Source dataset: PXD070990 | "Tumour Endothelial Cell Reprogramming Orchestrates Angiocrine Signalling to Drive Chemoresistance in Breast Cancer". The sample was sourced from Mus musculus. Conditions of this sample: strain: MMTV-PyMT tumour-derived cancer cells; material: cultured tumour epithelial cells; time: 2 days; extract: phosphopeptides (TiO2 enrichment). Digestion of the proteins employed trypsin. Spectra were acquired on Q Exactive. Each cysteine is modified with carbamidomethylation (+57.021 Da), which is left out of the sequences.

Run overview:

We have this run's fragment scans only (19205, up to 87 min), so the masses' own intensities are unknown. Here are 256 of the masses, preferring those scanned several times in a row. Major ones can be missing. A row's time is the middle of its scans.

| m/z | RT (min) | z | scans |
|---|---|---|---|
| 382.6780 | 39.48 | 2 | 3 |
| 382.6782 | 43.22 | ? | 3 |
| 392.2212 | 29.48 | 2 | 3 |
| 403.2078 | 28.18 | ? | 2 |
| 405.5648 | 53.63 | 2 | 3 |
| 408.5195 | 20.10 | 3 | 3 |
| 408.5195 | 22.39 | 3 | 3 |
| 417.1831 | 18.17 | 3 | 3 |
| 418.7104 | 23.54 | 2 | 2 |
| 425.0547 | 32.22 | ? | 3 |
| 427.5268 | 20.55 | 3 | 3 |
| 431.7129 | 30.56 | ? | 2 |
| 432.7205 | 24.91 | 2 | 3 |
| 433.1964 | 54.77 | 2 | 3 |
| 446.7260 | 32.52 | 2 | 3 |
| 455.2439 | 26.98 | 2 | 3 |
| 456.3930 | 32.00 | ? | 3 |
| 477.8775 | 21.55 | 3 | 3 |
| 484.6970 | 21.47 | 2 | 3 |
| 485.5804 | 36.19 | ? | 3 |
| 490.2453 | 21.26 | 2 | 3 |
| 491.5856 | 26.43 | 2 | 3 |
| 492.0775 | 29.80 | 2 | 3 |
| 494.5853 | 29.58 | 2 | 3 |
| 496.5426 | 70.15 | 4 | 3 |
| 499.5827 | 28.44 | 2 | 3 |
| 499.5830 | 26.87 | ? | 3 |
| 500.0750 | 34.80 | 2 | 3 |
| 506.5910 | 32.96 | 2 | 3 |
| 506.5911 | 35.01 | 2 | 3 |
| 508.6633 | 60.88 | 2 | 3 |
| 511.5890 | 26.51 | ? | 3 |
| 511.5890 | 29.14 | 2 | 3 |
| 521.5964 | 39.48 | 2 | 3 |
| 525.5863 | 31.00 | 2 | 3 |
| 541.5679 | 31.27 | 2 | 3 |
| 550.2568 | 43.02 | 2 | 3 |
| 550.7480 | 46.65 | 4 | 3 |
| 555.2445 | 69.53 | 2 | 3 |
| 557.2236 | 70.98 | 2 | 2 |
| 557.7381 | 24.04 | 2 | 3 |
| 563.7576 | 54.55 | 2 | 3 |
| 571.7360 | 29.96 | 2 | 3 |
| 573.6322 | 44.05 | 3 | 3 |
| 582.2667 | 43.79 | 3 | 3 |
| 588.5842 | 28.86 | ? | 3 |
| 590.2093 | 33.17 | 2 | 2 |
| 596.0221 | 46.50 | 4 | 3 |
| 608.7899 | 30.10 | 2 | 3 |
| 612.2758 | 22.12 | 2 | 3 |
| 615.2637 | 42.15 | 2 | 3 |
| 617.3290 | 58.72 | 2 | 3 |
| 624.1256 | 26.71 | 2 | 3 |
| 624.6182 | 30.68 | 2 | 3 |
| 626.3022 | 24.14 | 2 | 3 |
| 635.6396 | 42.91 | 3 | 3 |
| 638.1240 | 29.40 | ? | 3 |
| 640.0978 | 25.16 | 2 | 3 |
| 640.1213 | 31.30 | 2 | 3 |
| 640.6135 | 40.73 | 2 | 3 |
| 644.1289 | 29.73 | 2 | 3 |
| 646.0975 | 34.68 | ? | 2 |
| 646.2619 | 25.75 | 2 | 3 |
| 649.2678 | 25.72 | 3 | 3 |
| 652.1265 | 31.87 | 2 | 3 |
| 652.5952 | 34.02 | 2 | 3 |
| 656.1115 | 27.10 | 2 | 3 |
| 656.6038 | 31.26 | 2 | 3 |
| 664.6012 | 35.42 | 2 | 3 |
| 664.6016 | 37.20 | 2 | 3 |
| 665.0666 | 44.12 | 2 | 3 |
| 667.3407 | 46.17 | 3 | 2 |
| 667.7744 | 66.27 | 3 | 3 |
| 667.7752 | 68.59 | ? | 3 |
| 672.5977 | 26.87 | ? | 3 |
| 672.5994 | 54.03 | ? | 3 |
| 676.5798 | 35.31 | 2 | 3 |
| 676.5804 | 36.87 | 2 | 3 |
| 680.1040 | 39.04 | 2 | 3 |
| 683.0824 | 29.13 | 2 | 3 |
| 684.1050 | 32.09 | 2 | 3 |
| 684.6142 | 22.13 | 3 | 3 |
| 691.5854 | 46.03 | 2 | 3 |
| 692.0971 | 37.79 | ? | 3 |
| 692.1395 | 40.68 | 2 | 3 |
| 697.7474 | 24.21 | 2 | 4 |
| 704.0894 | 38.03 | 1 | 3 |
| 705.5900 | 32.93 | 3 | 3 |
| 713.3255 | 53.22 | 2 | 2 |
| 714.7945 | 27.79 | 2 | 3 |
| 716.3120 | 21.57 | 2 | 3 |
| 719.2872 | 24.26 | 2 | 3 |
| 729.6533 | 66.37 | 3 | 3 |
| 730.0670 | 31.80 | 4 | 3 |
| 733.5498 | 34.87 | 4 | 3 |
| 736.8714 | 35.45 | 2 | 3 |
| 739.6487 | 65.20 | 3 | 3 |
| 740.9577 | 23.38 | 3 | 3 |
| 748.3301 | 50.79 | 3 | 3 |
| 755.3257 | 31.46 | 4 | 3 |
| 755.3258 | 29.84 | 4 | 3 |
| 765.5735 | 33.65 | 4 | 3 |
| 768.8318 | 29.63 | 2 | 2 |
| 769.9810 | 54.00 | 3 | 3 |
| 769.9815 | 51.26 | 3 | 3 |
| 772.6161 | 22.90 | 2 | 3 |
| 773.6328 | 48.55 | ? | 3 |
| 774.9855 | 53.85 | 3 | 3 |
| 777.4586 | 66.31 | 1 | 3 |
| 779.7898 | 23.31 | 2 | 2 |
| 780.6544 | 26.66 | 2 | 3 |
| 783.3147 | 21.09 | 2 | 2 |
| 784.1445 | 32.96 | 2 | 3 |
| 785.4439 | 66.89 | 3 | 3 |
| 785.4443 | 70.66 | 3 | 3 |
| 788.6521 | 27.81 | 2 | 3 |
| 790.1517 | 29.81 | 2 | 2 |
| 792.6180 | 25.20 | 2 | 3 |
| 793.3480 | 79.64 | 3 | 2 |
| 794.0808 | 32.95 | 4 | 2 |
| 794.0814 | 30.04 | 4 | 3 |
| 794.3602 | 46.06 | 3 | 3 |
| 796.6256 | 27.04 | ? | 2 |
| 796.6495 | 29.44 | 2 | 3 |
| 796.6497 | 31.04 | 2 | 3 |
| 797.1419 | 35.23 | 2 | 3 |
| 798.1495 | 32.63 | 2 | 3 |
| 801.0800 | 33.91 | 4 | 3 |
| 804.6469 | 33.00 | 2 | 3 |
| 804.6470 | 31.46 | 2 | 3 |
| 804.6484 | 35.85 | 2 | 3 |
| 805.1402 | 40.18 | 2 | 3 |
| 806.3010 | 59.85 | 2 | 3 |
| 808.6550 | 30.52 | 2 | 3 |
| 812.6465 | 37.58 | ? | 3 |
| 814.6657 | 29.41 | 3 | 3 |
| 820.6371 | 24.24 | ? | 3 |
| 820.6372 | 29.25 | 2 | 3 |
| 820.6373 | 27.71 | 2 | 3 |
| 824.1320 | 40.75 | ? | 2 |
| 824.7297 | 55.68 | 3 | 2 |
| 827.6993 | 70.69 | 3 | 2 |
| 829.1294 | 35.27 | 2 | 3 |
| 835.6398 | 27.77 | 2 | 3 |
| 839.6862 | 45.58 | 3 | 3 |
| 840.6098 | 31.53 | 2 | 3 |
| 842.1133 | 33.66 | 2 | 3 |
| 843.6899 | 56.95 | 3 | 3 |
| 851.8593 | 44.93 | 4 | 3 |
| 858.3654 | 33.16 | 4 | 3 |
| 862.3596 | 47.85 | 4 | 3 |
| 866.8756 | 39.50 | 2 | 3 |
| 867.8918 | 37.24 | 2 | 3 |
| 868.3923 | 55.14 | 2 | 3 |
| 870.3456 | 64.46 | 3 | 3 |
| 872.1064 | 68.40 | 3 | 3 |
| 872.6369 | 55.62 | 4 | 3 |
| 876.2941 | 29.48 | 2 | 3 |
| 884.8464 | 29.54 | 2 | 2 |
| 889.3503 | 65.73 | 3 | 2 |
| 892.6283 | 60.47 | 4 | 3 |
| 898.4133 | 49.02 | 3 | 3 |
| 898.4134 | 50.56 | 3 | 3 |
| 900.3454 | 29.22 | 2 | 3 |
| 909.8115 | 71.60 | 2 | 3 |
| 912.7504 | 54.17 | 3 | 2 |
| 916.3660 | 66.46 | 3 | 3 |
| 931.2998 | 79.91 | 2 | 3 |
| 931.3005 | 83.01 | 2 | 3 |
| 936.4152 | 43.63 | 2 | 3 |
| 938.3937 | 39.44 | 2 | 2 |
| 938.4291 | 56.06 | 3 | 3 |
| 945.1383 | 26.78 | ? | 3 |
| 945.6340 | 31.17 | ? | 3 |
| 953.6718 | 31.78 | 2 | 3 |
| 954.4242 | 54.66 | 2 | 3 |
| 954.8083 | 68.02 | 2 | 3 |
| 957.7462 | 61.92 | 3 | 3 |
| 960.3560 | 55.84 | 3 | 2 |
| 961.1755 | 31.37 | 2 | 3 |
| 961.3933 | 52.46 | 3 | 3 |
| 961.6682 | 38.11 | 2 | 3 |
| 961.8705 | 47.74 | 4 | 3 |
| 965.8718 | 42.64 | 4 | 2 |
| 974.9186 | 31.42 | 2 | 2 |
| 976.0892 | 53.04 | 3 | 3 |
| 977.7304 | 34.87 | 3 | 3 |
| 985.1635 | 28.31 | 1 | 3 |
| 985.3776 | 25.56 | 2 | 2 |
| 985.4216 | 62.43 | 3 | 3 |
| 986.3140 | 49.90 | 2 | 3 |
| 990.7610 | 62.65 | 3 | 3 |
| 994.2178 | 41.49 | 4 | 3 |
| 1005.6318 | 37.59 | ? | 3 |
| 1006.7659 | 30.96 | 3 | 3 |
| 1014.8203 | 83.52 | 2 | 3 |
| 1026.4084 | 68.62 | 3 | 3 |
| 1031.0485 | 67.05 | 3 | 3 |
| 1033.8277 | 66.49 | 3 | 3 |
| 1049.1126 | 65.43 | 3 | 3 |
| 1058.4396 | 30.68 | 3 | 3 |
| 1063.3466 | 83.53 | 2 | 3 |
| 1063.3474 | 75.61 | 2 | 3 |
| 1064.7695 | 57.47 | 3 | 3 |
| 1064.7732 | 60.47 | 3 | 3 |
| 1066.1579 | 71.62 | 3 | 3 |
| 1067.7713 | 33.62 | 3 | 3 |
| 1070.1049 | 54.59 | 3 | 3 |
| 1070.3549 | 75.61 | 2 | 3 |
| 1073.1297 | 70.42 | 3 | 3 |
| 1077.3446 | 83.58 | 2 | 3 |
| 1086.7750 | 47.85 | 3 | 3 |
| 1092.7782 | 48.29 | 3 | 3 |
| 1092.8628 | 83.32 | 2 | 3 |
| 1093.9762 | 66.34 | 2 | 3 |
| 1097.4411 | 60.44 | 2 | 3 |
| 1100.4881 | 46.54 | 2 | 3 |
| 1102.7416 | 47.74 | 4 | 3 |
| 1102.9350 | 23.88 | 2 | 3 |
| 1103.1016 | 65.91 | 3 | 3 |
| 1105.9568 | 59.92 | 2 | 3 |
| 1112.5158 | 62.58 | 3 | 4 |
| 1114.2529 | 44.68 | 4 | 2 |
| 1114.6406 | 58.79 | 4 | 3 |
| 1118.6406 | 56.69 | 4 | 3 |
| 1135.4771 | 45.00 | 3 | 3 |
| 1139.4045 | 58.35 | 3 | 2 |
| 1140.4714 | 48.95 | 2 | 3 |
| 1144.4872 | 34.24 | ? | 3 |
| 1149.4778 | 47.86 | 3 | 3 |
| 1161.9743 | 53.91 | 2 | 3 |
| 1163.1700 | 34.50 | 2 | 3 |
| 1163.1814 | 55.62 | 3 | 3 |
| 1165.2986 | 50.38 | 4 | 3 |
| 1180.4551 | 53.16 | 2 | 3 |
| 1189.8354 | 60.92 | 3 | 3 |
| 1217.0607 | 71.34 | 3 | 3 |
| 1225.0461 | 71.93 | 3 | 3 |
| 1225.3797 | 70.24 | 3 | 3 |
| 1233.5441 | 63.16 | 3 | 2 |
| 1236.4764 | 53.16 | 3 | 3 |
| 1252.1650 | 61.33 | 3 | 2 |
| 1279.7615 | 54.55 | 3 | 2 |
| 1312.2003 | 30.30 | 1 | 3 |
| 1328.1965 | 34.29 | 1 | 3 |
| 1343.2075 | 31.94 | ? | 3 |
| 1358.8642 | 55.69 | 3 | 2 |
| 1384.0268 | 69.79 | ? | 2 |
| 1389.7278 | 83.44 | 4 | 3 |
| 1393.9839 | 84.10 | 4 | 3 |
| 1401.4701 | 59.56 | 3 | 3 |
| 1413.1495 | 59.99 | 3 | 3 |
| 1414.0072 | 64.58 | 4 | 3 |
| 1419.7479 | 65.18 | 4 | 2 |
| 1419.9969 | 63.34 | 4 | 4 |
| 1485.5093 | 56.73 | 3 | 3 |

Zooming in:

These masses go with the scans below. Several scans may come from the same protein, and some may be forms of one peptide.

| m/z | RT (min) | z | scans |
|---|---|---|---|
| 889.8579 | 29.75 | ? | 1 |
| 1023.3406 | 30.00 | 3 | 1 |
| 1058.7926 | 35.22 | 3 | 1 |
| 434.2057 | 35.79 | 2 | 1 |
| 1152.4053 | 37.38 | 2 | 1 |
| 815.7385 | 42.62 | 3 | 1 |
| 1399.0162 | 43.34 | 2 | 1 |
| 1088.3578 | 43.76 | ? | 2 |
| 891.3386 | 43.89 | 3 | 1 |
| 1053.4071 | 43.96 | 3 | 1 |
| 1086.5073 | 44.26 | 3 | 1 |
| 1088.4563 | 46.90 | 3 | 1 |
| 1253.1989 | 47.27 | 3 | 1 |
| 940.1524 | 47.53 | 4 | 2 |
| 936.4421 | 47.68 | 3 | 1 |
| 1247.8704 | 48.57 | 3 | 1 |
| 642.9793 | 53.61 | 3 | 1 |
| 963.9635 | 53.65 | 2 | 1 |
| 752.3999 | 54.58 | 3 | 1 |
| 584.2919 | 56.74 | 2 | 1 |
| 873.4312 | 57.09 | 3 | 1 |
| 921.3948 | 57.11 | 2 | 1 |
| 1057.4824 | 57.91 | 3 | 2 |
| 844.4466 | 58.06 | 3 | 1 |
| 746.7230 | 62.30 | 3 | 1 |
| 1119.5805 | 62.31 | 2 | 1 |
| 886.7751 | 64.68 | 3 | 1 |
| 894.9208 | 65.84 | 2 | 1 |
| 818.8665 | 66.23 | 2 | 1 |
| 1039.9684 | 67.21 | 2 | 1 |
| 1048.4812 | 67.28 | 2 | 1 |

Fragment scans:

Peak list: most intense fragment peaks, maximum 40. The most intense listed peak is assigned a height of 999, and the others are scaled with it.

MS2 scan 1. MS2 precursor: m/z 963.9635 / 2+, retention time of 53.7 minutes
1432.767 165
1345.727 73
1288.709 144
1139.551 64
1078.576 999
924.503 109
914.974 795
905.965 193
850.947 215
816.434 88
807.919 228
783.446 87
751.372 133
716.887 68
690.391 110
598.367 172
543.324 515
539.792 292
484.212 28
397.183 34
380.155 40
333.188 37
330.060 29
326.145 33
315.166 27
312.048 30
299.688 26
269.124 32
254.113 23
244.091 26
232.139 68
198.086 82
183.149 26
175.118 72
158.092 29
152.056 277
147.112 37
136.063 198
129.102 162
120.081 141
Proposed peptide: GAS[Phospho]QASGPLPGPHFPLTGR
P(correct): 0.99
Fragment annotation:
- 120.081: imm. F
- 158.092: y1-NH3
- 175.118: y1
- 198.086: b3-H3PO4
- 232.139: y2
- 326.145: b4-H3PO4
- 333.188: y3
- 397.183: b5-H3PO4
- 484.212: b6-H3PO4
- 539.792: y10²⁺
- 543.324: y5
- 690.391: y6
- 716.887: y14²⁺
- 751.372: b9-H3PO4
- 807.919: y16-NH3²⁺
- 816.434: y16²⁺
- 850.947: y17-H3PO4²⁺
- 914.974: p-H3PO4²⁺
- 924.503: y8
- 1078.576: y10
- 1139.551: b13-H3PO4
- 1288.709: y12
- 1345.727: y13
- 1432.767: y14

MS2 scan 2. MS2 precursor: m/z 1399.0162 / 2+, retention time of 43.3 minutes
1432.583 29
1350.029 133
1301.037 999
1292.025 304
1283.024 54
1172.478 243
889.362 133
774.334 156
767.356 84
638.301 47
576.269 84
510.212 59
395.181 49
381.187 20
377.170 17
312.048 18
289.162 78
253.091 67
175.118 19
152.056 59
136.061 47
Proposed peptide: WAHDKFS[Phospho]GEEGEIEDDES[Phospho]GTENR
P(correct): 0.85
Fragment annotation:
- 175.118: y1
- 289.162: y2
- 377.170: b3-H2O
- 381.187: internal HDK
- 395.181: b3
- 510.212: b4
- 576.269: y5
- 638.301: b5
- 767.356: b6-H2O
- 774.334: y7-H3PO4
- 889.362: y8-H3PO4
- 1350.029: p-H3PO4²⁺
- 1432.583: y13-H3PO4

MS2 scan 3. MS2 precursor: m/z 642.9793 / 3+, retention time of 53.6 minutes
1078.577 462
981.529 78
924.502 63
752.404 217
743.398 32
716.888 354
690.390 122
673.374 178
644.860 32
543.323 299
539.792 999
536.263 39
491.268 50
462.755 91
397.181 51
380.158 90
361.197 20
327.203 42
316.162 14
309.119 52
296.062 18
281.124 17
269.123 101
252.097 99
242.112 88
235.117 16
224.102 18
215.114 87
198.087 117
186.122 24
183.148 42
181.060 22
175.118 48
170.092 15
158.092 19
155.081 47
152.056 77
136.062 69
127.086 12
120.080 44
The same neutral mass as scan 1, at another charge and at about the same time. Shared peaks include scan 1's y1, y5, y6, y8, y10, y10²⁺ and y14²⁺.
Proposed peptide: GAS[Phospho]QASGPLPGPHFPLTGR
P(correct): 0.99
Fragment annotation:
- 120.080: imm. F
- 127.086: internal GP-CO
- 155.081: internal GP
- 158.092: y1-NH3
- 175.118: y1
- 198.087: b3-H3PO4
- 215.114: y2-NH3
- 224.102: internal SGP-H2O
- 235.117: internal PH
- 242.112: internal SGP
- 296.062: b3
- 316.162: y3-NH3
- 397.181: b5-H3PO4
- 462.755: y8²⁺
- 491.268: y9²⁺
- 536.263: internal PGPHF
- 539.792: y10²⁺
- 543.323: y5
- 644.860: y12²⁺
- 673.374: y13²⁺
- 690.390: y6
- 716.888: y14²⁺
- 743.398: y15-H2O²⁺
- 752.404: y15²⁺
- 924.502: y8
- 981.529: y9
- 1078.577: y10

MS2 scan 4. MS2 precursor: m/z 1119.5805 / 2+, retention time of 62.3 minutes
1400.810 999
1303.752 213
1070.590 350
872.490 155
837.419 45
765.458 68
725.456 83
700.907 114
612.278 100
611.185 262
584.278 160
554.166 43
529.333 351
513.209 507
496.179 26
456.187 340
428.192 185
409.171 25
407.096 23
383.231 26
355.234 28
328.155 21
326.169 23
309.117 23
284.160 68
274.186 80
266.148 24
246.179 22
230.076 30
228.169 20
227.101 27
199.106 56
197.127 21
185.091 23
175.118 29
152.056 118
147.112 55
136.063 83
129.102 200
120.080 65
Proposed peptide: [Gln->pyro-Glu]-QQS[Phospho]FGVKPPPSPLSPVPSVVK
P(correct): 0.99
Fragment annotation:
- 120.080: imm. F
- 129.102: y1-H2O
- 147.112: y1
- 185.091: internal PS
- 197.127: internal PV
- 228.169: y2-H2O
- 246.179: y2
- 266.148: internal SPV-H2O
- 284.160: internal SPV
- 309.117: b3-H3PO4
- 407.096: b3
- 456.187: b4-H3PO4
- 513.209: b5-H3PO4
- 529.333: y5
- 554.166: b4
- 611.185: b5
- 612.278: b6-H3PO4
- 700.907: y14²⁺
- 725.456: y7
- 837.419: b8-H3PO4
- 1070.590: p-H3PO4²⁺
- 1303.752: y13
- 1400.810: y14

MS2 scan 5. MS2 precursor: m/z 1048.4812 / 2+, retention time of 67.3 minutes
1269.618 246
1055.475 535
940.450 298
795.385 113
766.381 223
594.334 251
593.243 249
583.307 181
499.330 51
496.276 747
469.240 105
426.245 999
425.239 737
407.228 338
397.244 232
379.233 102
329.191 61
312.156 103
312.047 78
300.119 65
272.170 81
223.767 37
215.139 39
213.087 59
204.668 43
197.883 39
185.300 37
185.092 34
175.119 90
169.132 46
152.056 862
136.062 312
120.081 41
Proposed peptide: QISLASETLDSSGDVS[Phospho]PGPR
P(correct): 0.99
Fragment annotation:
- 175.119: y1
- 215.139: internal TL
- 272.170: y2
- 312.156: b3-NH3
- 329.191: y3
- 425.239: b4-NH3
- 426.245: y4
- 496.276: b5-NH3
- 583.307: b6-NH3
- 593.243: y5
- 594.334: y6-H3PO4
- 766.381: y8-H3PO4
- 940.450: y10-H3PO4
- 1055.475: y11-H3PO4
- 1269.618: y13-H3PO4

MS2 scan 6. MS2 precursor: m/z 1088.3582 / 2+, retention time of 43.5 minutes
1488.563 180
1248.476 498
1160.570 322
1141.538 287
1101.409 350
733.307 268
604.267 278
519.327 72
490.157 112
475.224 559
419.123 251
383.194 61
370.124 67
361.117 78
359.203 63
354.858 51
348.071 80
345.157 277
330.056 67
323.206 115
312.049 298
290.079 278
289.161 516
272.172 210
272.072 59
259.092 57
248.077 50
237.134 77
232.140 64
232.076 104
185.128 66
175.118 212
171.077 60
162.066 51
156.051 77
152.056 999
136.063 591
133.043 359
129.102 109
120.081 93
Proposed peptide: IACEEEFS[Phospho]DS[Phospho]DEEGEGGR
P(correct): 0.90
Fragment annotation:
- 120.081: imm. F
- 133.043: imm. C(cam)
- 175.118: y1
- 185.128: b2
- 232.140: y2
- 289.161: y3
- 345.157: b3
- 361.117: internal ACE
- 419.123: internal CEE
- 475.224: y5
- 490.157: internal ACEE
- 604.267: y6
- 733.307: y7

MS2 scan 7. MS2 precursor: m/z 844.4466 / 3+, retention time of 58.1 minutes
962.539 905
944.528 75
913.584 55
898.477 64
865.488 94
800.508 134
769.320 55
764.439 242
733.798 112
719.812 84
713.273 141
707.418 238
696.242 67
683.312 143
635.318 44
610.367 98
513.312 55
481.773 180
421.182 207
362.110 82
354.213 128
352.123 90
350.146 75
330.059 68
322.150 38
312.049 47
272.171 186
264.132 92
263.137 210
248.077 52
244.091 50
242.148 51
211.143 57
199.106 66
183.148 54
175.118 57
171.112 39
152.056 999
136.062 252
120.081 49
Proposed peptide: S[Phospho]PPKVPIVIQDDSLPTGPPPQIR
P(correct): 0.90
Fragment annotation:
- 171.112: internal PT-CO
- 175.118: y1
- 183.148: internal PI-CO
- 199.106: internal PT
- 211.143: internal PI
- 242.148: internal IQ
- 244.091: internal QD
- 264.132: b3-H3PO4
- 354.213: y6²⁺
- 362.110: b3
- 481.773: y9²⁺
- 513.312: y4
- 610.367: y5
- 707.418: y6
- 764.439: y7
- 800.508: b8-H3PO4
- 865.488: y8
- 898.477: b8
- 913.584: b9-H3PO4
- 944.528: y9-H2O
- 962.539: y9

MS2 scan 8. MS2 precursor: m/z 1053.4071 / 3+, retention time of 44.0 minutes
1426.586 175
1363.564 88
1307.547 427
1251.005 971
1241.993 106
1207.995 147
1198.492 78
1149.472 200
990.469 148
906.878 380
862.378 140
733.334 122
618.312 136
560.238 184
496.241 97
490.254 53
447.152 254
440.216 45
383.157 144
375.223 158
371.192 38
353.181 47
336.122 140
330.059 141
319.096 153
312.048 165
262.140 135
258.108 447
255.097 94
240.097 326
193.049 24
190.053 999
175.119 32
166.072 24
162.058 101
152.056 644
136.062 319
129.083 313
Proposed peptide: [Acetyl]-M[Oxidation]EQLSDEEIDHGAEEDS[Phospho]DKEDQDLDK
P(correct): 0.85
Fragment annotation:
- 162.058: a1
- 190.053: b1
- 240.097: internal EQ-H2O
- 255.097: b2-CH4SO
- 258.108: internal EQ
- 262.140: y2
- 319.096: b2
- 353.181: internal EQL-H2O
- 371.192: internal EQL
- 375.223: y3
- 383.157: b3-CH4SO
- 447.152: b3
- 490.254: y4
- 496.241: b4-CH4SO
- 560.238: b4
- 618.312: y5
- 733.334: y6
- 862.378: y7
- 906.878: y16-H3PO4²⁺
- 990.469: y8
- 1251.005: y22-H3PO4²⁺
- 1307.547: y23-H3PO4²⁺

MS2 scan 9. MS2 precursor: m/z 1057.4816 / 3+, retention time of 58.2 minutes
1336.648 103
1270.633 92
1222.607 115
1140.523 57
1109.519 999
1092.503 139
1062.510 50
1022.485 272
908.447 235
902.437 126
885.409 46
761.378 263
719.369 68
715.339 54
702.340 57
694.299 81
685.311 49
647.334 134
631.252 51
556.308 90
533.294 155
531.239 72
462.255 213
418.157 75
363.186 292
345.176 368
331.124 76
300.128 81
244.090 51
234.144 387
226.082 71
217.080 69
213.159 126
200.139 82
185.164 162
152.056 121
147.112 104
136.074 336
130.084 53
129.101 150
Proposed peptide: VITNQYNS[Phospho]PTGLYSSENISNFNNAVESK
P(correct): 0.85
Alternative assignments: VITNQYNSPTGLYS[Phospho]SENISNFNNAVESK, probability 0.05
Fragment annotation for the leading candidate:
- 129.101: y1-H2O
- 130.084: y1-NH3
- 136.074: imm. Y
- 147.112: y1
- 185.164: a2
- 213.159: b2
- 217.080: internal SE
- 226.082: internal EN-H2O
- 234.144: y2
- 244.090: internal EN
- 300.128: internal NNA
- 331.124: internal SEN
- 345.176: y3-H2O
- 363.186: y3
- 418.157: internal SSEN
- 462.255: y4
- 533.294: y5
- 556.308: b5
- 647.334: y6
- 702.340: b6-NH3
- 719.369: b6
- 761.378: y7
- 902.437: b8-H3PO4
- 908.447: y8
- 1022.485: y9
- 1092.503: y10-NH3
- 1109.519: y10
- 1222.607: y11
- 1270.633: b12-H3PO4
- 1336.648: y12

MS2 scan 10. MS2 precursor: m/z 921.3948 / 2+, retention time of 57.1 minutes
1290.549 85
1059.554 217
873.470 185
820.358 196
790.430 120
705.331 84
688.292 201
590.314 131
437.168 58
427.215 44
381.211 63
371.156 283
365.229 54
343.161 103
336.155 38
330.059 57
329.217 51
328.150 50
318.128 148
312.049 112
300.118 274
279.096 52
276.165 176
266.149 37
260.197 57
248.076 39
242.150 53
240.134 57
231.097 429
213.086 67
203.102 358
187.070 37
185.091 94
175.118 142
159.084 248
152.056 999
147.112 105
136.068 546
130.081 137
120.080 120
Proposed peptide: TESAYDWTSLSSSS[Phospho]IK
P(correct): 0.75
Alternative assignments: TESAYDWTSLSSS[Phospho]SIK, probability 0.10; TESAYDWTSLS[Phospho]SSSIK, probability 0.05; TESAYDWTSLSS[Phospho]SSIK, probability 0.05
Fragment annotation for the leading candidate:
- 147.112: y1
- 203.102: a2
- 213.086: b2-H2O
- 231.097: b2
- 260.197: y2
- 300.118: b3-H2O
- 318.128: b3
- 329.217: y3-H3PO4
- 371.156: b4-H2O
- 437.168: internal SAYD
- 590.314: y6-H3PO4
- 688.292: y6
- 790.430: y8-H3PO4
- 1290.549: y11

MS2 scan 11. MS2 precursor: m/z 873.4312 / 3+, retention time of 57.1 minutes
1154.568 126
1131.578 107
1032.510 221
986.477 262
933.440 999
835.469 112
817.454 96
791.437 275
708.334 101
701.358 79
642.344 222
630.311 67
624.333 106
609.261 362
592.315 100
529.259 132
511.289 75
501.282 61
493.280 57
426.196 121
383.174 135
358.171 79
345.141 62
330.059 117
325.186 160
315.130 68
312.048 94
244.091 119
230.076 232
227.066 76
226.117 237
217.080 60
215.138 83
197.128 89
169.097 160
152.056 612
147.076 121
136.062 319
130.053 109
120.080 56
Proposed peptide: LTQADISEQPAMTTVVPQVPTS[Phospho]PK
P(correct): 0.80
Alternative assignments: LTQADISEQPAMTTVVPQVPT[Phospho]SPK, probability 0.10
Fragment annotation for the leading candidate:
- 169.097: internal PA
- 197.128: b2-H2O
- 215.138: b2
- 217.080: internal SE
- 226.117: internal QP
- 315.130: internal QAD
- 325.186: b3-H2O
- 345.141: internal SEQ
- 426.196: internal EQPA
- 511.289: y5-H3PO4
- 529.259: b5
- 609.261: y5
- 624.333: b6-H2O
- 642.344: b6
- 708.334: y6
- 835.469: y8-H3PO4
- 933.440: y8
- 986.477: b9
- 1032.510: y9
- 1131.578: y10
- 1154.568: b11

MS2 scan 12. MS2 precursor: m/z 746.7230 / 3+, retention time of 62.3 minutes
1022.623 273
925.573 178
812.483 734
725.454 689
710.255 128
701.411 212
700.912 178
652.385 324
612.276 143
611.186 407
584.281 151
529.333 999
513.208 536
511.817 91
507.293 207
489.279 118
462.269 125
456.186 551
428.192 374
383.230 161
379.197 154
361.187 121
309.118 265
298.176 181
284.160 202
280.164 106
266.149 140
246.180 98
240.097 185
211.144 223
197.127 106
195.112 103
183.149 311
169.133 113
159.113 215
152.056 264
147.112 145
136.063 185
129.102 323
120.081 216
The same neutral mass as scan 4, at another charge and at about the same time. The peaks in common include that scan's b5, y1, y2, y5, y7 and y14²⁺.
Proposed peptide: [Gln->pyro-Glu]-QQS[Phospho]FGVKPPPSPLSPVPSVVK
P(correct): 0.99
Fragment annotation:
- 120.081: imm. F
- 129.102: y1-H2O
- 147.112: y1
- 169.133: internal PV-CO
- 183.149: internal PL-CO
- 195.112: internal PP
- 197.127: internal PV
- 211.144: internal PL
- 240.097: b2
- 246.180: y2
- 266.149: internal SPV-H2O
- 280.164: internal SPL-H2O
- 284.160: internal SPV
- 298.176: internal SPL
- 309.118: b3-H3PO4
- 379.197: internal PPPS
- 383.230: internal VPSV
- 456.186: b4-H3PO4
- 511.817: y10²⁺
- 513.208: b5-H3PO4
- 529.333: y5
- 611.186: b5
- 612.276: b6-H3PO4
- 652.385: y13²⁺
- 700.912: y14²⁺
- 701.411: y14²⁺ iso1
- 710.255: b6
- 725.454: y7
- 812.483: y8
- 925.573: y9
- 1022.623: y10

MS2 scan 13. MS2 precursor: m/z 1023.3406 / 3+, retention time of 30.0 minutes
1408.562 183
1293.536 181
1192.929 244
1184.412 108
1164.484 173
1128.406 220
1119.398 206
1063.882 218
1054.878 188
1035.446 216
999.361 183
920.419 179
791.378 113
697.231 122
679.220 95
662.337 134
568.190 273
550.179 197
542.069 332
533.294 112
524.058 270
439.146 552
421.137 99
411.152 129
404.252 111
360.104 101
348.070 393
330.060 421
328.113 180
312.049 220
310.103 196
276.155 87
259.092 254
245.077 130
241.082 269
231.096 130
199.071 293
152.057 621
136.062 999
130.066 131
Proposed peptide: EES[Phospho]EEEEEDDEDDDEEDEEEEKEK
P(correct): 0.99
Fragment annotation:
- 130.066: y2-NH3²⁺
- 231.096: a2
- 241.082: b2-H2O
- 245.077: internal ED
- 259.092: b2
- 276.155: y2
- 328.113: b3-H3PO4
- 360.104: internal EDD
- 404.252: y3
- 533.294: y4
- 662.337: y5
- 791.378: y6
- 920.419: y7
- 999.361: y16²⁺
- 1035.446: y8
- 1054.878: y17-H2O²⁺
- 1063.882: y17²⁺
- 1119.398: y18-H2O²⁺
- 1128.406: y18²⁺
- 1164.484: y9
- 1184.412: y19-NH3²⁺
- 1192.929: y19²⁺
- 1293.536: y10
- 1408.562: y11

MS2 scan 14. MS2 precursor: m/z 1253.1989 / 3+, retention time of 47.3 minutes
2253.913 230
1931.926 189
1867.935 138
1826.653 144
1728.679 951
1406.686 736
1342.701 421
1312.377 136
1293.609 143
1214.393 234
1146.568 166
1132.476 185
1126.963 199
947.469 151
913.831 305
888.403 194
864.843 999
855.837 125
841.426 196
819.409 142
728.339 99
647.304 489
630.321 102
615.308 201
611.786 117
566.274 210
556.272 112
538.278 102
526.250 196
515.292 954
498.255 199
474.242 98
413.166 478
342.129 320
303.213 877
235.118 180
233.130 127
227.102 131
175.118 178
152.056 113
Proposed peptide: M[Oxidation]LPHAPGVQM[Oxidation]QAIPEDAIPEES[Phospho]GDEDEEDPDKR
P(correct): 0.90
Fragment annotation:
- 175.118: y1
- 227.102: internal PE
- 233.130: a2
- 235.118: internal PH
- 303.213: y2
- 342.129: internal PED
- 413.166: internal PEDA
- 474.242: b9²⁺
- 515.292: y4
- 526.250: internal PEDAI
- 538.278: a5
- 566.274: b5
- 611.786: b11²⁺
- 630.321: y5
- 647.304: b12²⁺
- 819.409: b8
- 864.843: y15-H3PO4²⁺
- 888.403: y7
- 913.831: y15²⁺
- 947.469: b9
- 1132.476: y9
- 1293.609: b12
- 1406.686: b13
- 1728.679: y15-H3PO4
- 1826.653: y15
- 1867.935: b18-CH4SO
- 1931.926: b18
- 2253.913: y20-H3PO4

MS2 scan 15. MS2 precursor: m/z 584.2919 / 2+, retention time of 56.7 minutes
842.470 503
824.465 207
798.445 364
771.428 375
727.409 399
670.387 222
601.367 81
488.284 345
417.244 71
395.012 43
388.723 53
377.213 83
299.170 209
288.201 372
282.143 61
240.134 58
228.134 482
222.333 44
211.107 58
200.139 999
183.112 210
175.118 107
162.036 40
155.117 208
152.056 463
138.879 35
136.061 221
Proposed peptide: NLATS[Phospho]LAELR
P(correct): 0.95
Fragment annotation:
- 175.118: y1
- 200.139: a2
- 211.107: b2-NH3
- 228.134: b2
- 282.143: b3-NH3
- 288.201: y2
- 299.170: b3
- 417.244: y3
- 488.284: y4
- 601.367: y5
- 670.387: y6-H3PO4
- 771.428: y7-H3PO4
- 842.470: y8-H3PO4

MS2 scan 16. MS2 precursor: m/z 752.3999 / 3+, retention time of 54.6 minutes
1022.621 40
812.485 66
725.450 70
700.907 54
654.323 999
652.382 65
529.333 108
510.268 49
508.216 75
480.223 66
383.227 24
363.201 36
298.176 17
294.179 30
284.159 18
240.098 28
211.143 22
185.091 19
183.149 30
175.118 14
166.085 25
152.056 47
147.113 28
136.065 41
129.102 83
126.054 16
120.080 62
Against scan 12, this peptide measures about 17.03 Da heavier. Shared peaks include scan 12's y1, y5, y7, y8, y10, y13²⁺ and y14²⁺.
Proposed peptide: QQS[Phospho]FGVKPPPSPLSPVPSVVK
P(correct): 0.85
Alternative assignments: QQSFGVKPPPS[Phospho]PLSPVPSVVK, probability 0.05
Fragment annotation for the leading candidate:
- 120.080: imm. F
- 129.102: y1-H2O
- 147.113: y1
- 240.098: b2-NH3
- 284.159: internal SPV
- 294.179: internal PVP
- 298.176: internal SPL
- 383.227: internal VPSV
- 529.333: y5
- 652.382: y13²⁺
- 700.907: y14²⁺
- 725.450: y7
- 812.485: y8
- 1022.621: y10

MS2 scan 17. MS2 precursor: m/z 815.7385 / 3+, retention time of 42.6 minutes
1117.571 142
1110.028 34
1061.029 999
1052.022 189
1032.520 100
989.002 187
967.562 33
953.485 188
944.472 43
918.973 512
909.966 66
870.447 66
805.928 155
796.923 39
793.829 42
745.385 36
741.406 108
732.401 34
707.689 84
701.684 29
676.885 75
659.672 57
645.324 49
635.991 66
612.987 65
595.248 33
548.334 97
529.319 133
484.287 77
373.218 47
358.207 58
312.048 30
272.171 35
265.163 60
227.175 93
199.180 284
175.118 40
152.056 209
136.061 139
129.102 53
Proposed peptide: ILGSAS[Phospho]PEEEQEKPILDRPTR
P(correct): 0.99
Fragment annotation:
- 175.118: y1
- 199.180: a2
- 227.175: b2
- 265.163: y4²⁺
- 373.218: y3
- 484.287: y8²⁺
- 529.319: y4
- 548.334: y9²⁺
- 676.885: y11²⁺
- 732.401: y12-H2O²⁺
- 741.406: y12²⁺
- 796.923: y13-H2O²⁺
- 805.928: y13²⁺
- 870.447: y14²⁺
- 909.966: b17-H3PO4²⁺
- 918.973: y15²⁺
- 953.485: y16-H3PO4²⁺
- 967.562: y8
- 989.002: y17-H3PO4²⁺
- 1032.520: y18-H3PO4²⁺
- 1061.029: y19-H3PO4²⁺
- 1117.571: y20-H3PO4²⁺

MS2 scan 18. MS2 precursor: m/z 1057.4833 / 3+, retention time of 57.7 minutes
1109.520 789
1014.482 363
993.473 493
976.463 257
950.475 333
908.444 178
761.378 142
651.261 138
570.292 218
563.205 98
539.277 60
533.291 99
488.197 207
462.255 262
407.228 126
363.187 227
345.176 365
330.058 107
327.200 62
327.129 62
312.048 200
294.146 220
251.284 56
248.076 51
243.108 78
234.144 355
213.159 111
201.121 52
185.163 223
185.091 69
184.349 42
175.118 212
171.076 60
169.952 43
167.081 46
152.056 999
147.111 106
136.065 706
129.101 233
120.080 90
Same precursor as scan 9. Shared peaks include that scan's y1, y2, y3, y4, y5, y7, y8 and y10.
Proposed peptide: VITNQYNS[Phospho]PTGLYSSENISNFNNAVESK
P(correct): 0.55
Alternative assignments: VITNQYNSPTGLYS[Phospho]SENISNFNNAVESK, probability 0.10; VITNQYNSPTGLYSS[Phospho]ENISNFNNAVESK, probability 0.10; VITNQYNSPTGLY[Phospho]SSENISNFNNAVESK, probability 0.05
Fragment annotation for the leading candidate:
- 120.080: imm. F
- 129.101: y1-H2O
- 147.111: y1
- 185.163: a2
- 213.159: b2
- 234.144: y2
- 345.176: y3-H2O
- 363.187: y3
- 462.255: y4
- 533.291: y5
- 539.277: b5-NH3
- 761.378: y7
- 908.444: y8
- 1109.520: y10

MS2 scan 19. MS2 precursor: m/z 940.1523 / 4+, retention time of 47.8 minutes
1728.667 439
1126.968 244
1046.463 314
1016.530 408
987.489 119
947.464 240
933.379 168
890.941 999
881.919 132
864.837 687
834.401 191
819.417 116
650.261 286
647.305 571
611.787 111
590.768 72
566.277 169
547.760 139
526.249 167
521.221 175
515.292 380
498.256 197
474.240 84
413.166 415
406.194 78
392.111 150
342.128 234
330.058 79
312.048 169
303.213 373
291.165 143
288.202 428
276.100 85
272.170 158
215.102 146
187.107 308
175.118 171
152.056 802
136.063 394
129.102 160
Same neutral mass as scan 14, in a different charge state. Shared peaks include scan 14's b8, b9, b9²⁺, b11²⁺, b12²⁺, y1, y2 and y4.
Proposed peptide: M[Oxidation]LPHAPGVQM[Oxidation]QAIPEDAIPEES[Phospho]GDEDEEDPDKR
P(correct): 0.90
Fragment annotation:
- 175.118: y1
- 303.213: y2
- 342.128: internal PED
- 413.166: internal PEDA
- 474.240: b9²⁺
- 515.292: y4
- 526.249: internal PEDAI
- 547.760: b10²⁺
- 566.277: b5
- 611.787: b11²⁺
- 647.305: b12²⁺
- 819.417: b8
- 864.837: y15-H3PO4²⁺
- 947.464: b9
- 1728.667: y15-H3PO4

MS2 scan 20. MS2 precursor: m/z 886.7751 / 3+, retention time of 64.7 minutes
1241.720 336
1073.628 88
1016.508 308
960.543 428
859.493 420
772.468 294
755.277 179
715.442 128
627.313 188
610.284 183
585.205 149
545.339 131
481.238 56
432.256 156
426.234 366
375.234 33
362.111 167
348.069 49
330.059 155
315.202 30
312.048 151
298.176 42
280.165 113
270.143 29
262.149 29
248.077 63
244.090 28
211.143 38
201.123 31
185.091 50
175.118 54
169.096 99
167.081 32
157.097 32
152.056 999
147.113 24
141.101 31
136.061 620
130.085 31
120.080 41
Proposed peptide: NSPSLQPPSPGSST[Phospho]PALTSGGILGLSR
P(correct): 0.35
Alternative assignments: NSPSLQPPS[Phospho]PGSSTPALTSGGILGLSR, probability 0.30; NSPSLQPPSPGSS[Phospho]TPALTSGGILGLSR, probability 0.15; NSPSLQPPSPGS[Phospho]STPALTSGGILGLSR, probability 0.10
Fragment annotation for the leading candidate:
- 141.101: internal PA-CO
- 157.097: internal SP-CO
- 167.081: internal SP-H2O
- 169.096: internal PA
- 175.118: y1
- 185.091: internal SP
- 201.123: internal SL
- 262.149: y2
- 280.165: internal PSL-H2O
- 298.176: internal PSL
- 375.234: y3
- 426.234: internal PSLQ
- 432.256: y4
- 481.238: b5-H2O
- 545.339: y5
- 610.284: b6-NH3
- 627.313: b6
- 715.442: y7
- 772.468: y8
- 859.493: y9
- 960.543: y10
- 1016.508: y21²⁺
- 1073.628: y11
- 1241.720: y13

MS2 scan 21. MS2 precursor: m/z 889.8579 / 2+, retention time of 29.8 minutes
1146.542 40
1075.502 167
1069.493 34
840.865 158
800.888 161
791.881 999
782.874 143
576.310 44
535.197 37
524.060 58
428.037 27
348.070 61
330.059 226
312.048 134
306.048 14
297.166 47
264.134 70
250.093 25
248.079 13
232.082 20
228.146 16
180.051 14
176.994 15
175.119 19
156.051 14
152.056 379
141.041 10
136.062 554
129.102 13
Proposed peptide: RAS[Phospho]S[Phospho]AAPSGSGEAESVR
P(correct): 0.90
Fragment annotation:
- 175.119: y1
- 228.146: b2
- 297.166: b3-H3PO4
- 535.197: b5-H3PO4
- 840.865: p-H3PO4²⁺
- 1075.502: y11
- 1146.542: y12

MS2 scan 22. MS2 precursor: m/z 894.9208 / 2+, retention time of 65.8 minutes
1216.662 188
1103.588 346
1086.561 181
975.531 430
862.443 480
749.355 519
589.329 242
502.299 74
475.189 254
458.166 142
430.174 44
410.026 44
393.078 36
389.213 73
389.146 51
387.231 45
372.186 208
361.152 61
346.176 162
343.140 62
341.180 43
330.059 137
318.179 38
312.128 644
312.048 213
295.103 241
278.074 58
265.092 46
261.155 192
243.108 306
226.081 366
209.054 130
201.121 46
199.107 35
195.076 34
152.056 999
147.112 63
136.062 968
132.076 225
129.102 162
Proposed peptide: NQS[Phospho]YLQLLCSLQNK
P(correct): 0.99
Fragment annotation:
- 129.102: y1-H2O
- 147.112: y1
- 201.121: internal SL
- 226.081: b2-NH3
- 243.108: b2
- 261.155: y2
- 312.128: b3-H3PO4
- 343.140: internal LCS-H2O
- 361.152: internal LCS
- 372.186: y3-NH3
- 389.213: y3
- 393.078: b3-NH3
- 475.189: b4-H3PO4
- 502.299: y4
- 589.329: y5
- 749.355: y6
- 862.443: y7
- 975.531: y8
- 1086.561: y9-NH3
- 1103.588: y9
- 1216.662: y10

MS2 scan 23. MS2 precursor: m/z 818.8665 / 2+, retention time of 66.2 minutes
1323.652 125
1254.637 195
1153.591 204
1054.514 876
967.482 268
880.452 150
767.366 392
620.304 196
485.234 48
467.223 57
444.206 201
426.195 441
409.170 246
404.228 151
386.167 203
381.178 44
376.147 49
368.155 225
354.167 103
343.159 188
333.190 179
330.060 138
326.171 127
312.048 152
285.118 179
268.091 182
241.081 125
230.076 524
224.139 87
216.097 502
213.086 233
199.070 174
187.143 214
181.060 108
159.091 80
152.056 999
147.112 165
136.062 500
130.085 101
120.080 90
Proposed peptide: SQS[Phospho]TVSSIFSEAWK
P(correct): 0.98
Fragment annotation:
- 120.080: imm. F
- 130.085: y1-NH3
- 147.112: y1
- 159.091: imm. W
- 199.070: b2-NH3
- 216.097: b2
- 285.118: b3-H3PO4
- 333.190: y2
- 386.167: b4-H3PO4
- 404.228: y3
- 485.234: b5-H3PO4
- 620.304: y5
- 767.366: y6
- 880.452: y7
- 967.482: y8
- 1054.514: y9
- 1153.591: y10
- 1254.637: y11
- 1323.652: y12-H3PO4

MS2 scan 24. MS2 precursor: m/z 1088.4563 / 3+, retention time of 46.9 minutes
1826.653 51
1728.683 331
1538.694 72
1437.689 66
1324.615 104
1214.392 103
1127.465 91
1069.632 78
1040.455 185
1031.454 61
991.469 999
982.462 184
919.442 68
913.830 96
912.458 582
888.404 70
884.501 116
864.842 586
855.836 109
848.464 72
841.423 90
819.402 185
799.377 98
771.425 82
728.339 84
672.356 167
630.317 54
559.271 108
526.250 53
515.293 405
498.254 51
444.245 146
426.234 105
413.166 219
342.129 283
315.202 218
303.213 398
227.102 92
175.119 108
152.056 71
Relative to scan 14, the neutral mass is about 494.23 Da lighter. The peaks in common include that scan's y1, y2, y4, y5, y7, y15 and y15²⁺. Moved by the same mass: scan 14's b12 to 799.377 (b8 here), b13 to 912.458 (b9 here), b18 to 1437.689 (b14 here).
Proposed peptide: APGVQM[Oxidation]QAIPEDAIPEES[Phospho]GDEDEEDPDKR
P(correct): 0.80
Alternative assignments: AP[Oxidation]GVQMQAIPEDAIPEES[Phospho]GDEDEEDPDKR, probability 0.10
Fragment annotation for the leading candidate:
- 175.119: y1
- 227.102: internal PE
- 303.213: y2
- 342.129: internal PED
- 413.166: internal PEDA
- 515.293: y4
- 526.250: internal PEDAI
- 630.317: y5
- 728.339: b7
- 799.377: b8
- 848.464: b9-CH4SO
- 864.842: y15-H3PO4²⁺
- 888.404: y7
- 912.458: b9
- 913.830: y15²⁺
- 1127.465: y20-H3PO4²⁺
- 1324.615: b13
- 1437.689: b14
- 1728.683: y15-H3PO4
- 1826.653: y15

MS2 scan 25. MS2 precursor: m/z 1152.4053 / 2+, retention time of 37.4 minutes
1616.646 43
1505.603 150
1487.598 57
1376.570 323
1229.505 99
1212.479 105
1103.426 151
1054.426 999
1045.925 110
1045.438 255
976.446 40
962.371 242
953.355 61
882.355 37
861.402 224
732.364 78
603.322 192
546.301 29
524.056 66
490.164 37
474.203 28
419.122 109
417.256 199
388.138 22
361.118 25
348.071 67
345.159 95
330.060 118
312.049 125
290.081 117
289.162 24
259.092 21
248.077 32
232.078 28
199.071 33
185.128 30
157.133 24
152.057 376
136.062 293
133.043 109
Relative to scan 6, this peptide measures about 128.09 Da heavier. The peaks in common include that scan's b2 and b3. Moved by the same mass: scan 6's y3 to 417.256 (y4 here), y5 to 603.322 (y6 here), y6 to 732.364 (y7 here), y7 to 861.402 (y8 here).
Proposed peptide: IACEEEFS[Phospho]DS[Phospho]DEEGEGGRK
P(correct): 0.99
Fragment annotation:
- 133.043: imm. C(cam)
- 157.133: a2
- 185.128: b2
- 345.159: b3
- 361.118: internal ACE
- 388.138: internal EEE
- 417.256: y4
- 419.122: internal CEE
- 474.203: b4
- 490.164: internal ACEE
- 546.301: y5
- 603.322: y6
- 732.364: y7
- 861.402: y8
- 976.446: y9
- 1103.426: p-H3PO4²⁺

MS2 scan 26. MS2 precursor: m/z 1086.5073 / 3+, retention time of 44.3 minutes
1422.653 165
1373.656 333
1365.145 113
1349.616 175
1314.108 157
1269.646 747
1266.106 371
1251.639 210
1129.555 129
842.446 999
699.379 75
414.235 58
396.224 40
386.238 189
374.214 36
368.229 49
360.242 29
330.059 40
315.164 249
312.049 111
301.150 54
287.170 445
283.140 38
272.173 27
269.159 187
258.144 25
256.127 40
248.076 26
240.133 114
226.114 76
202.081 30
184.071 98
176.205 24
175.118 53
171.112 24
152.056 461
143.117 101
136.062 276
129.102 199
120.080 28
Proposed peptide: GSGIVTNGS[Phospho]FSSSNAEGVEKPQTTPNGSLQAR
P(correct): 0.55
Alternative assignments: GSGIVTNGSFSSSNAEGVEKPQTT[Phospho]PNGSLQAR, probability 0.15
Fragment annotation for the leading candidate:
- 120.080: imm. F
- 143.117: internal GI-CO
- 171.112: internal GI
- 175.118: y1
- 184.071: b3-H2O
- 202.081: b3
- 240.133: internal EK-H2O
- 258.144: internal EK
- 287.170: a4
- 315.164: b4
- 374.214: y3
- 386.238: a5
- 396.224: b5-H2O
- 414.235: b5
- 699.379: y13²⁺
- 842.446: y8
- 1129.555: y22²⁺
- 1251.639: y12-H2O
- 1266.106: y25-H3PO4²⁺
- 1269.646: y12
- 1373.656: y27-H3PO4²⁺
- 1422.653: y27²⁺

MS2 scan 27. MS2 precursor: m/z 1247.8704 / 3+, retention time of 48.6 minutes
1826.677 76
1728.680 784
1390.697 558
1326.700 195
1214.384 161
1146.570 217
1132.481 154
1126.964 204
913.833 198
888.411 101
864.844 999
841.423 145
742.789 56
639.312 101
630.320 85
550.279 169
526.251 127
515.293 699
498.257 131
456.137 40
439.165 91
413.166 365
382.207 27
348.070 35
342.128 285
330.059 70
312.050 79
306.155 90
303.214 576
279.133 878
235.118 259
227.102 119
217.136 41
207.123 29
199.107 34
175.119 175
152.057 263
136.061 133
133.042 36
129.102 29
Against scan 14, this peptide measures about 15.99 Da lighter. The peaks in common include scan 14's y1, y2, y4, y5, y7, y9, y15 and y15²⁺. Moved by the same mass, divided by the ion's charge: scan 14's b5 to 550.279, b12²⁺ to 639.312, b13 to 1390.697.
Proposed peptide: MLPHAPGVQM[Oxidation]QAIPEDAIPEES[Phospho]GDEDEEDPDKR
P(correct): 0.90
Fragment annotation:
- 175.119: y1
- 199.107: internal PE-CO
- 207.123: internal PH-CO
- 217.136: a2
- 227.102: internal PE
- 235.118: internal PH
- 303.214: y2
- 306.155: internal PHA
- 342.128: internal PED
- 382.207: internal PGVQ
- 413.166: internal PEDA
- 515.293: y4
- 526.251: internal PEDAI
- 550.279: b5
- 630.320: y5
- 639.312: b12²⁺
- 864.844: y15-H3PO4²⁺
- 888.411: y7
- 913.833: y15²⁺
- 1132.481: y9
- 1326.700: b13-CH4SO
- 1390.697: b13
- 1728.680: y15-H3PO4
- 1826.677: y15

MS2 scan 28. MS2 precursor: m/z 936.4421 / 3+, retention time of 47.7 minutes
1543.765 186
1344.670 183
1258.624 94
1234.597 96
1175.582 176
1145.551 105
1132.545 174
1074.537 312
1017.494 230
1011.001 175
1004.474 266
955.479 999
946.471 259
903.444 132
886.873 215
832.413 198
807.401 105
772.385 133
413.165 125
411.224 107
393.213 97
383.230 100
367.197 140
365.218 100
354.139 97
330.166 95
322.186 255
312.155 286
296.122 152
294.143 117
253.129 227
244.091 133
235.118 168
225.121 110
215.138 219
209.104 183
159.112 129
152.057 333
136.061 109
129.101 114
Proposed peptide: ELSVQDQPSLS[Phospho]PTSLQNASSHTTTAK
P(correct): 0.65
Alternative assignments: ELSVQDQPS[Phospho]LSPTSLQNASSHTTTAK, probability 0.20
Fragment annotation for the leading candidate:
- 129.101: y1-H2O
- 215.138: a2
- 225.121: b2-H2O
- 244.091: internal QD
- 312.155: b3-H2O
- 330.166: b3
- 411.224: b4-H2O
- 772.385: y15²⁺
- 832.413: y8
- 903.444: y9
- 955.479: y19-H3PO4²⁺
- 1004.474: y19²⁺
- 1017.494: y10
- 1145.551: y11
- 1258.624: y12
- 1543.765: y15

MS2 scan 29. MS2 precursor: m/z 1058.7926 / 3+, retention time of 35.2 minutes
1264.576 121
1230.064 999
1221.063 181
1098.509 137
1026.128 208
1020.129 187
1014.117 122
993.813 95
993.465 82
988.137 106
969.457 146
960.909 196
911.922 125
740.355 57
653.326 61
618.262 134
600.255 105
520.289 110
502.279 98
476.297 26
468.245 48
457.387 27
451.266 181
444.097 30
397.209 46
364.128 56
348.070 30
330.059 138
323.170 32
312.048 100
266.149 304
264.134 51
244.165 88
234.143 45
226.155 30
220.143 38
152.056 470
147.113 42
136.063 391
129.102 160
Proposed peptide: S[Phospho]PVGKS[Phospho]PPATGSAYGSSQKEESAASGGAAYSK
P(correct): 0.55
Alternative assignments: S[Phospho]PVGKSPPATGSAYGSS[Phospho]QKEESAASGGAAYSK, probability 0.10; S[Phospho]PVGKSPPATGSAYGS[Phospho]SQKEESAASGGAAYSK, probability 0.10; S[Phospho]PVGKSPPATGS[Phospho]AYGSSQKEESAASGGAAYSK, probability 0.05
Fragment annotation for the leading candidate:
- 129.102: y1-H2O
- 147.113: y1
- 234.143: y2
- 266.149: b3-H3PO4
- 323.170: b4-H3PO4
- 364.128: b3
- 397.209: y3
- 451.266: b5-H3PO4
- 468.245: y4
- 618.262: b6-H3PO4
- 653.326: y7
- 740.355: y8
- 969.457: y11
- 1026.128: p-H3PO4³⁺
- 1098.509: y12
- 1221.063: y26-H2O²⁺
- 1230.064: y26²⁺
- 1264.576: y27-H3PO4²⁺

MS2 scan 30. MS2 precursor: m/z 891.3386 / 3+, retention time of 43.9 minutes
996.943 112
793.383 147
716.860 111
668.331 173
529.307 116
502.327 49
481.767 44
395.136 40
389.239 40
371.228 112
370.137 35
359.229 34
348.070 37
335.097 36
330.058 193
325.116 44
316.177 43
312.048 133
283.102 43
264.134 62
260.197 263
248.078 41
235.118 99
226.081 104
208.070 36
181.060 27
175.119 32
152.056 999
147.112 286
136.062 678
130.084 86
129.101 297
Proposed peptide: [Gln->pyro-Glu]-QNGSNDS[Phospho]DRYS[Phospho]DNDEDSKIELK
P(correct): 0.30
Alternative assignments: [Gln->pyro-Glu]-QNGSNDSDRY[Phospho]S[Phospho]DNDEDSKIELK, probability 0.15; [Gln->pyro-Glu]-QNGSNDS[Phospho]DRY[Phospho]SDNDEDSKIELK, probability 0.10; [Gln->pyro-Glu]-QNGSNDS[Phospho]DRYSDNDEDS[Phospho]KIELK, probability 0.10
Fragment annotation for the leading candidate:
- 129.101: y1-H2O
- 130.084: y1-NH3
- 147.112: y1
- 208.070: b2-H2O
- 226.081: b2
- 260.197: y2
- 283.102: b3
- 359.229: y6²⁺
- 370.137: b4
- 371.228: y3-H2O
- 389.239: y3
- 502.327: y4

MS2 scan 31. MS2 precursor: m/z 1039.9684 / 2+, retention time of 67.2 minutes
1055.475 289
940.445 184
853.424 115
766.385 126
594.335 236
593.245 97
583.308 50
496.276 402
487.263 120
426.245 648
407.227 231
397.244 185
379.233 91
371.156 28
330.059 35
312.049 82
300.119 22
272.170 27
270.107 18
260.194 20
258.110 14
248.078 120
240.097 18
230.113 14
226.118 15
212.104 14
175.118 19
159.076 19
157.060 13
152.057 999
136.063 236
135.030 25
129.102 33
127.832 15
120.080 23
Relative to scan 5, this peptide measures about 17.03 Da lighter. The peaks in common include that scan's y1, y2, y4 and y5.
Proposed peptide: [Gln->pyro-Glu]-QISLASETLDSSGDVS[Phospho]PGPR
P(correct): 0.99
Fragment annotation:
- 159.076: internal AS
- 175.118: y1
- 272.170: y2
- 407.227: b4-H2O
- 426.245: y4
- 496.276: b5
- 583.308: b6
- 593.245: y5
- 594.335: y6-H3PO4
- 766.385: y8-H3PO4
- 853.424: y9-H3PO4
- 940.445: y10-H3PO4
- 1055.475: y11-H3PO4

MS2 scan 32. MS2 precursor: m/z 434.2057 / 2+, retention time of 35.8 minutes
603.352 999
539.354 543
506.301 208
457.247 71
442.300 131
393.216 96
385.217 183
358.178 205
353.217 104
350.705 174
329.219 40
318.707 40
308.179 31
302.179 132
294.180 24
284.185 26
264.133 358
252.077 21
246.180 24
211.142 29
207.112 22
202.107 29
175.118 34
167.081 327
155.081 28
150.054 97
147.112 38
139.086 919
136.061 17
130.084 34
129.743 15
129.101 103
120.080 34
Proposed peptide: S[Phospho]PPLM[Oxidation]VK
P(correct): 0.99
Fragment annotation:
- 129.101: y1-H2O
- 130.084: y1-NH3
- 147.112: y1
- 167.081: b2-H3PO4
- 211.142: internal PL
- 246.180: y2
- 264.133: b3-H3PO4
- 302.179: y5²⁺
- 318.707: y6-CH4SO²⁺
- 329.219: y3-CH4SO
- 350.705: y6²⁺
- 358.178: internal PLM[Oxidation]
- 385.217: p-H3PO4²⁺
- 393.216: y3
- 442.300: y4-CH4SO
- 457.247: internal PLM[Oxidation]V
- 506.301: y4
- 539.354: y5-CH4SO
- 603.352: y5

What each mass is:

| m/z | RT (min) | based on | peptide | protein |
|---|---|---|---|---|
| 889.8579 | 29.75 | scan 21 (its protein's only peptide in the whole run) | RAS[Phospho]S[Phospho]AAPSGSGEAESVR | Pank2 (rests on one peptide) |
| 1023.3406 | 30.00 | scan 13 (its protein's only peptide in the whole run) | EES[Phospho]EEEEEDDEDDDEEDEEEEKEK | Dek (rests on one peptide) |
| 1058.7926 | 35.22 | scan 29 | S[Phospho]PVGKS[Phospho]PPATGSAYGSSQKEESAASGGAAYSK (site uncertain) | Thrap3 |
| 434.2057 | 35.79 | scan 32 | S[Phospho]PPLM[Oxidation]VK | Arhgap24 |
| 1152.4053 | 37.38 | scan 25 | IACEEEFS[Phospho]DS[Phospho]DEEGEGGRK | Hdac1 |
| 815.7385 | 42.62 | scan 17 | ILGSAS[Phospho]PEEEQEKPILDRPTR | Szrd1 |
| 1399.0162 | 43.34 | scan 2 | WAHDKFS[Phospho]GEEGEIEDDES[Phospho]GTENR | Thrap3 |
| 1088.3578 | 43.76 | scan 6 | IACEEEFS[Phospho]DS[Phospho]DEEGEGGR | Hdac1 |
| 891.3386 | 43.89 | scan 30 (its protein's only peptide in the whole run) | [Gln->pyro-Glu]-QNGSNDS[Phospho]DRYS[Phospho]DNDEDSKIELK (only a guess) | Tmpo, if the peptide is right (rests on one peptide) |
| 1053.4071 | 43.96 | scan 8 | [Acetyl]-M[Oxidation]EQLSDEEIDHGAEEDS[Phospho]DKEDQDLDK | Raph1 |
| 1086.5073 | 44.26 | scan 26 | GSGIVTNGS[Phospho]FSSSNAEGVEKPQTTPNGSLQAR (uncertain) | Arhgap24, if the peptide is right |
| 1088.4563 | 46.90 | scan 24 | APGVQM[Oxidation]QAIPEDAIPEES[Phospho]GDEDEEDPDKR (site uncertain) | Hdac1 |
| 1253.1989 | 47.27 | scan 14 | M[Oxidation]LPHAPGVQM[Oxidation]QAIPEDAIPEES[Phospho]GDEDEEDPDKR | Hdac1 |
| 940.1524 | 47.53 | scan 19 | M[Oxidation]LPHAPGVQM[Oxidation]QAIPEDAIPEES[Phospho]GDEDEEDPDKR | Hdac1 |
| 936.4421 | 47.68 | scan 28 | ELSVQDQPSLS[Phospho]PTSLQNASSHTTTAK (site uncertain) | Cnot4 |
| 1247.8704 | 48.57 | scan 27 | MLPHAPGVQM[Oxidation]QAIPEDAIPEES[Phospho]GDEDEEDPDKR | Hdac1 |
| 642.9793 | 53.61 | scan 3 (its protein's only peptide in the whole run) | GAS[Phospho]QASGPLPGPHFPLTGR | Trip6 (rests on one peptide) |
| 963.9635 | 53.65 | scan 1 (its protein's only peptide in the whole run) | GAS[Phospho]QASGPLPGPHFPLTGR | Trip6 (rests on one peptide) |
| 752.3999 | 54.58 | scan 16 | QQS[Phospho]FGVKPPPSPLSPVPSVVK (site uncertain) | Raph1 |
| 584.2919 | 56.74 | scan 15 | NLATS[Phospho]LAELR | Tln2 |
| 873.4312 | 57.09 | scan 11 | LTQADISEQPAMTTVVPQVPTS[Phospho]PK (site uncertain) | Raph1 |
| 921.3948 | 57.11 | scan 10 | TESAYDWTSLSSSS[Phospho]IK (site uncertain) | Raph1 |
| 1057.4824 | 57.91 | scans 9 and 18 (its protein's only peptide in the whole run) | VITNQYNS[Phospho]PTGLYSSENISNFNNAVESK (site uncertain) | Pdlim1 (rests on one peptide) |
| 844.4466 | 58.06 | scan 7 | S[Phospho]PPKVPIVIQDDSLPTGPPPQIR | Szrd1 |
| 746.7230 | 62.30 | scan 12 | [Gln->pyro-Glu]-QQS[Phospho]FGVKPPPSPLSPVPSVVK | Raph1 |
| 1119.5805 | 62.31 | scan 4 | [Gln->pyro-Glu]-QQS[Phospho]FGVKPPPSPLSPVPSVVK | Raph1 |
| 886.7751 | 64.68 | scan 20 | NSPSLQPPSPGSST[Phospho]PALTSGGILGLSR (site uncertain) | Arhgef40 |
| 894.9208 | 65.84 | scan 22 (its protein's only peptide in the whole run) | NQS[Phospho]YLQLLCSLQNK | Zwint (rests on one peptide) |
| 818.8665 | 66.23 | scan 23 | SQS[Phospho]TVSSIFSEAWK | Raph1 |
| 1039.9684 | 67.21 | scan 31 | [Gln->pyro-Glu]-QISLASETLDSSGDVS[Phospho]PGPR | Arhgef40 |
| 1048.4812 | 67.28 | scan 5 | QISLASETLDSSGDVS[Phospho]PGPR | Arhgef40 |

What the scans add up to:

- Scans 2 and 29: 2 peptides of Thyroid hormone receptor-associated protein 3 (Thrap3, Q569Z6). These scans cover residues 315-346 and 918-940 of its 951 residues.
- Scans 4, 8, 10, 11, 12, 16 and 23: 5 peptides of Ras association (RalGDS/AF-6) and pleckstrin homology domains 1 (Raph1, F2Z3U3). These scans cover residues 1-26, 521-536, 570-583, 848-868 and 1148-1171 of its 1266 residues.
- Scans 5, 20 and 31: 2 peptides of Rho guanine nucleotide exchange factor 40 (Arhgef40, Q3UPH7). These scans cover residues 1457-1503 of its 1517 residues.
- Scans 6, 14, 19, 24, 25 and 27: 4 peptides of Histone deacetylase 1 (Hdac1, O09106). These scans cover residues 372-404 and 414-432 of its 482 residues.
- Scans 7 and 17: 2 peptides of SUZ RNA-binding domain-containing (Szrd1, Q6NXN1). These scans cover residues 39-61 and 102-122 of its 152 residues.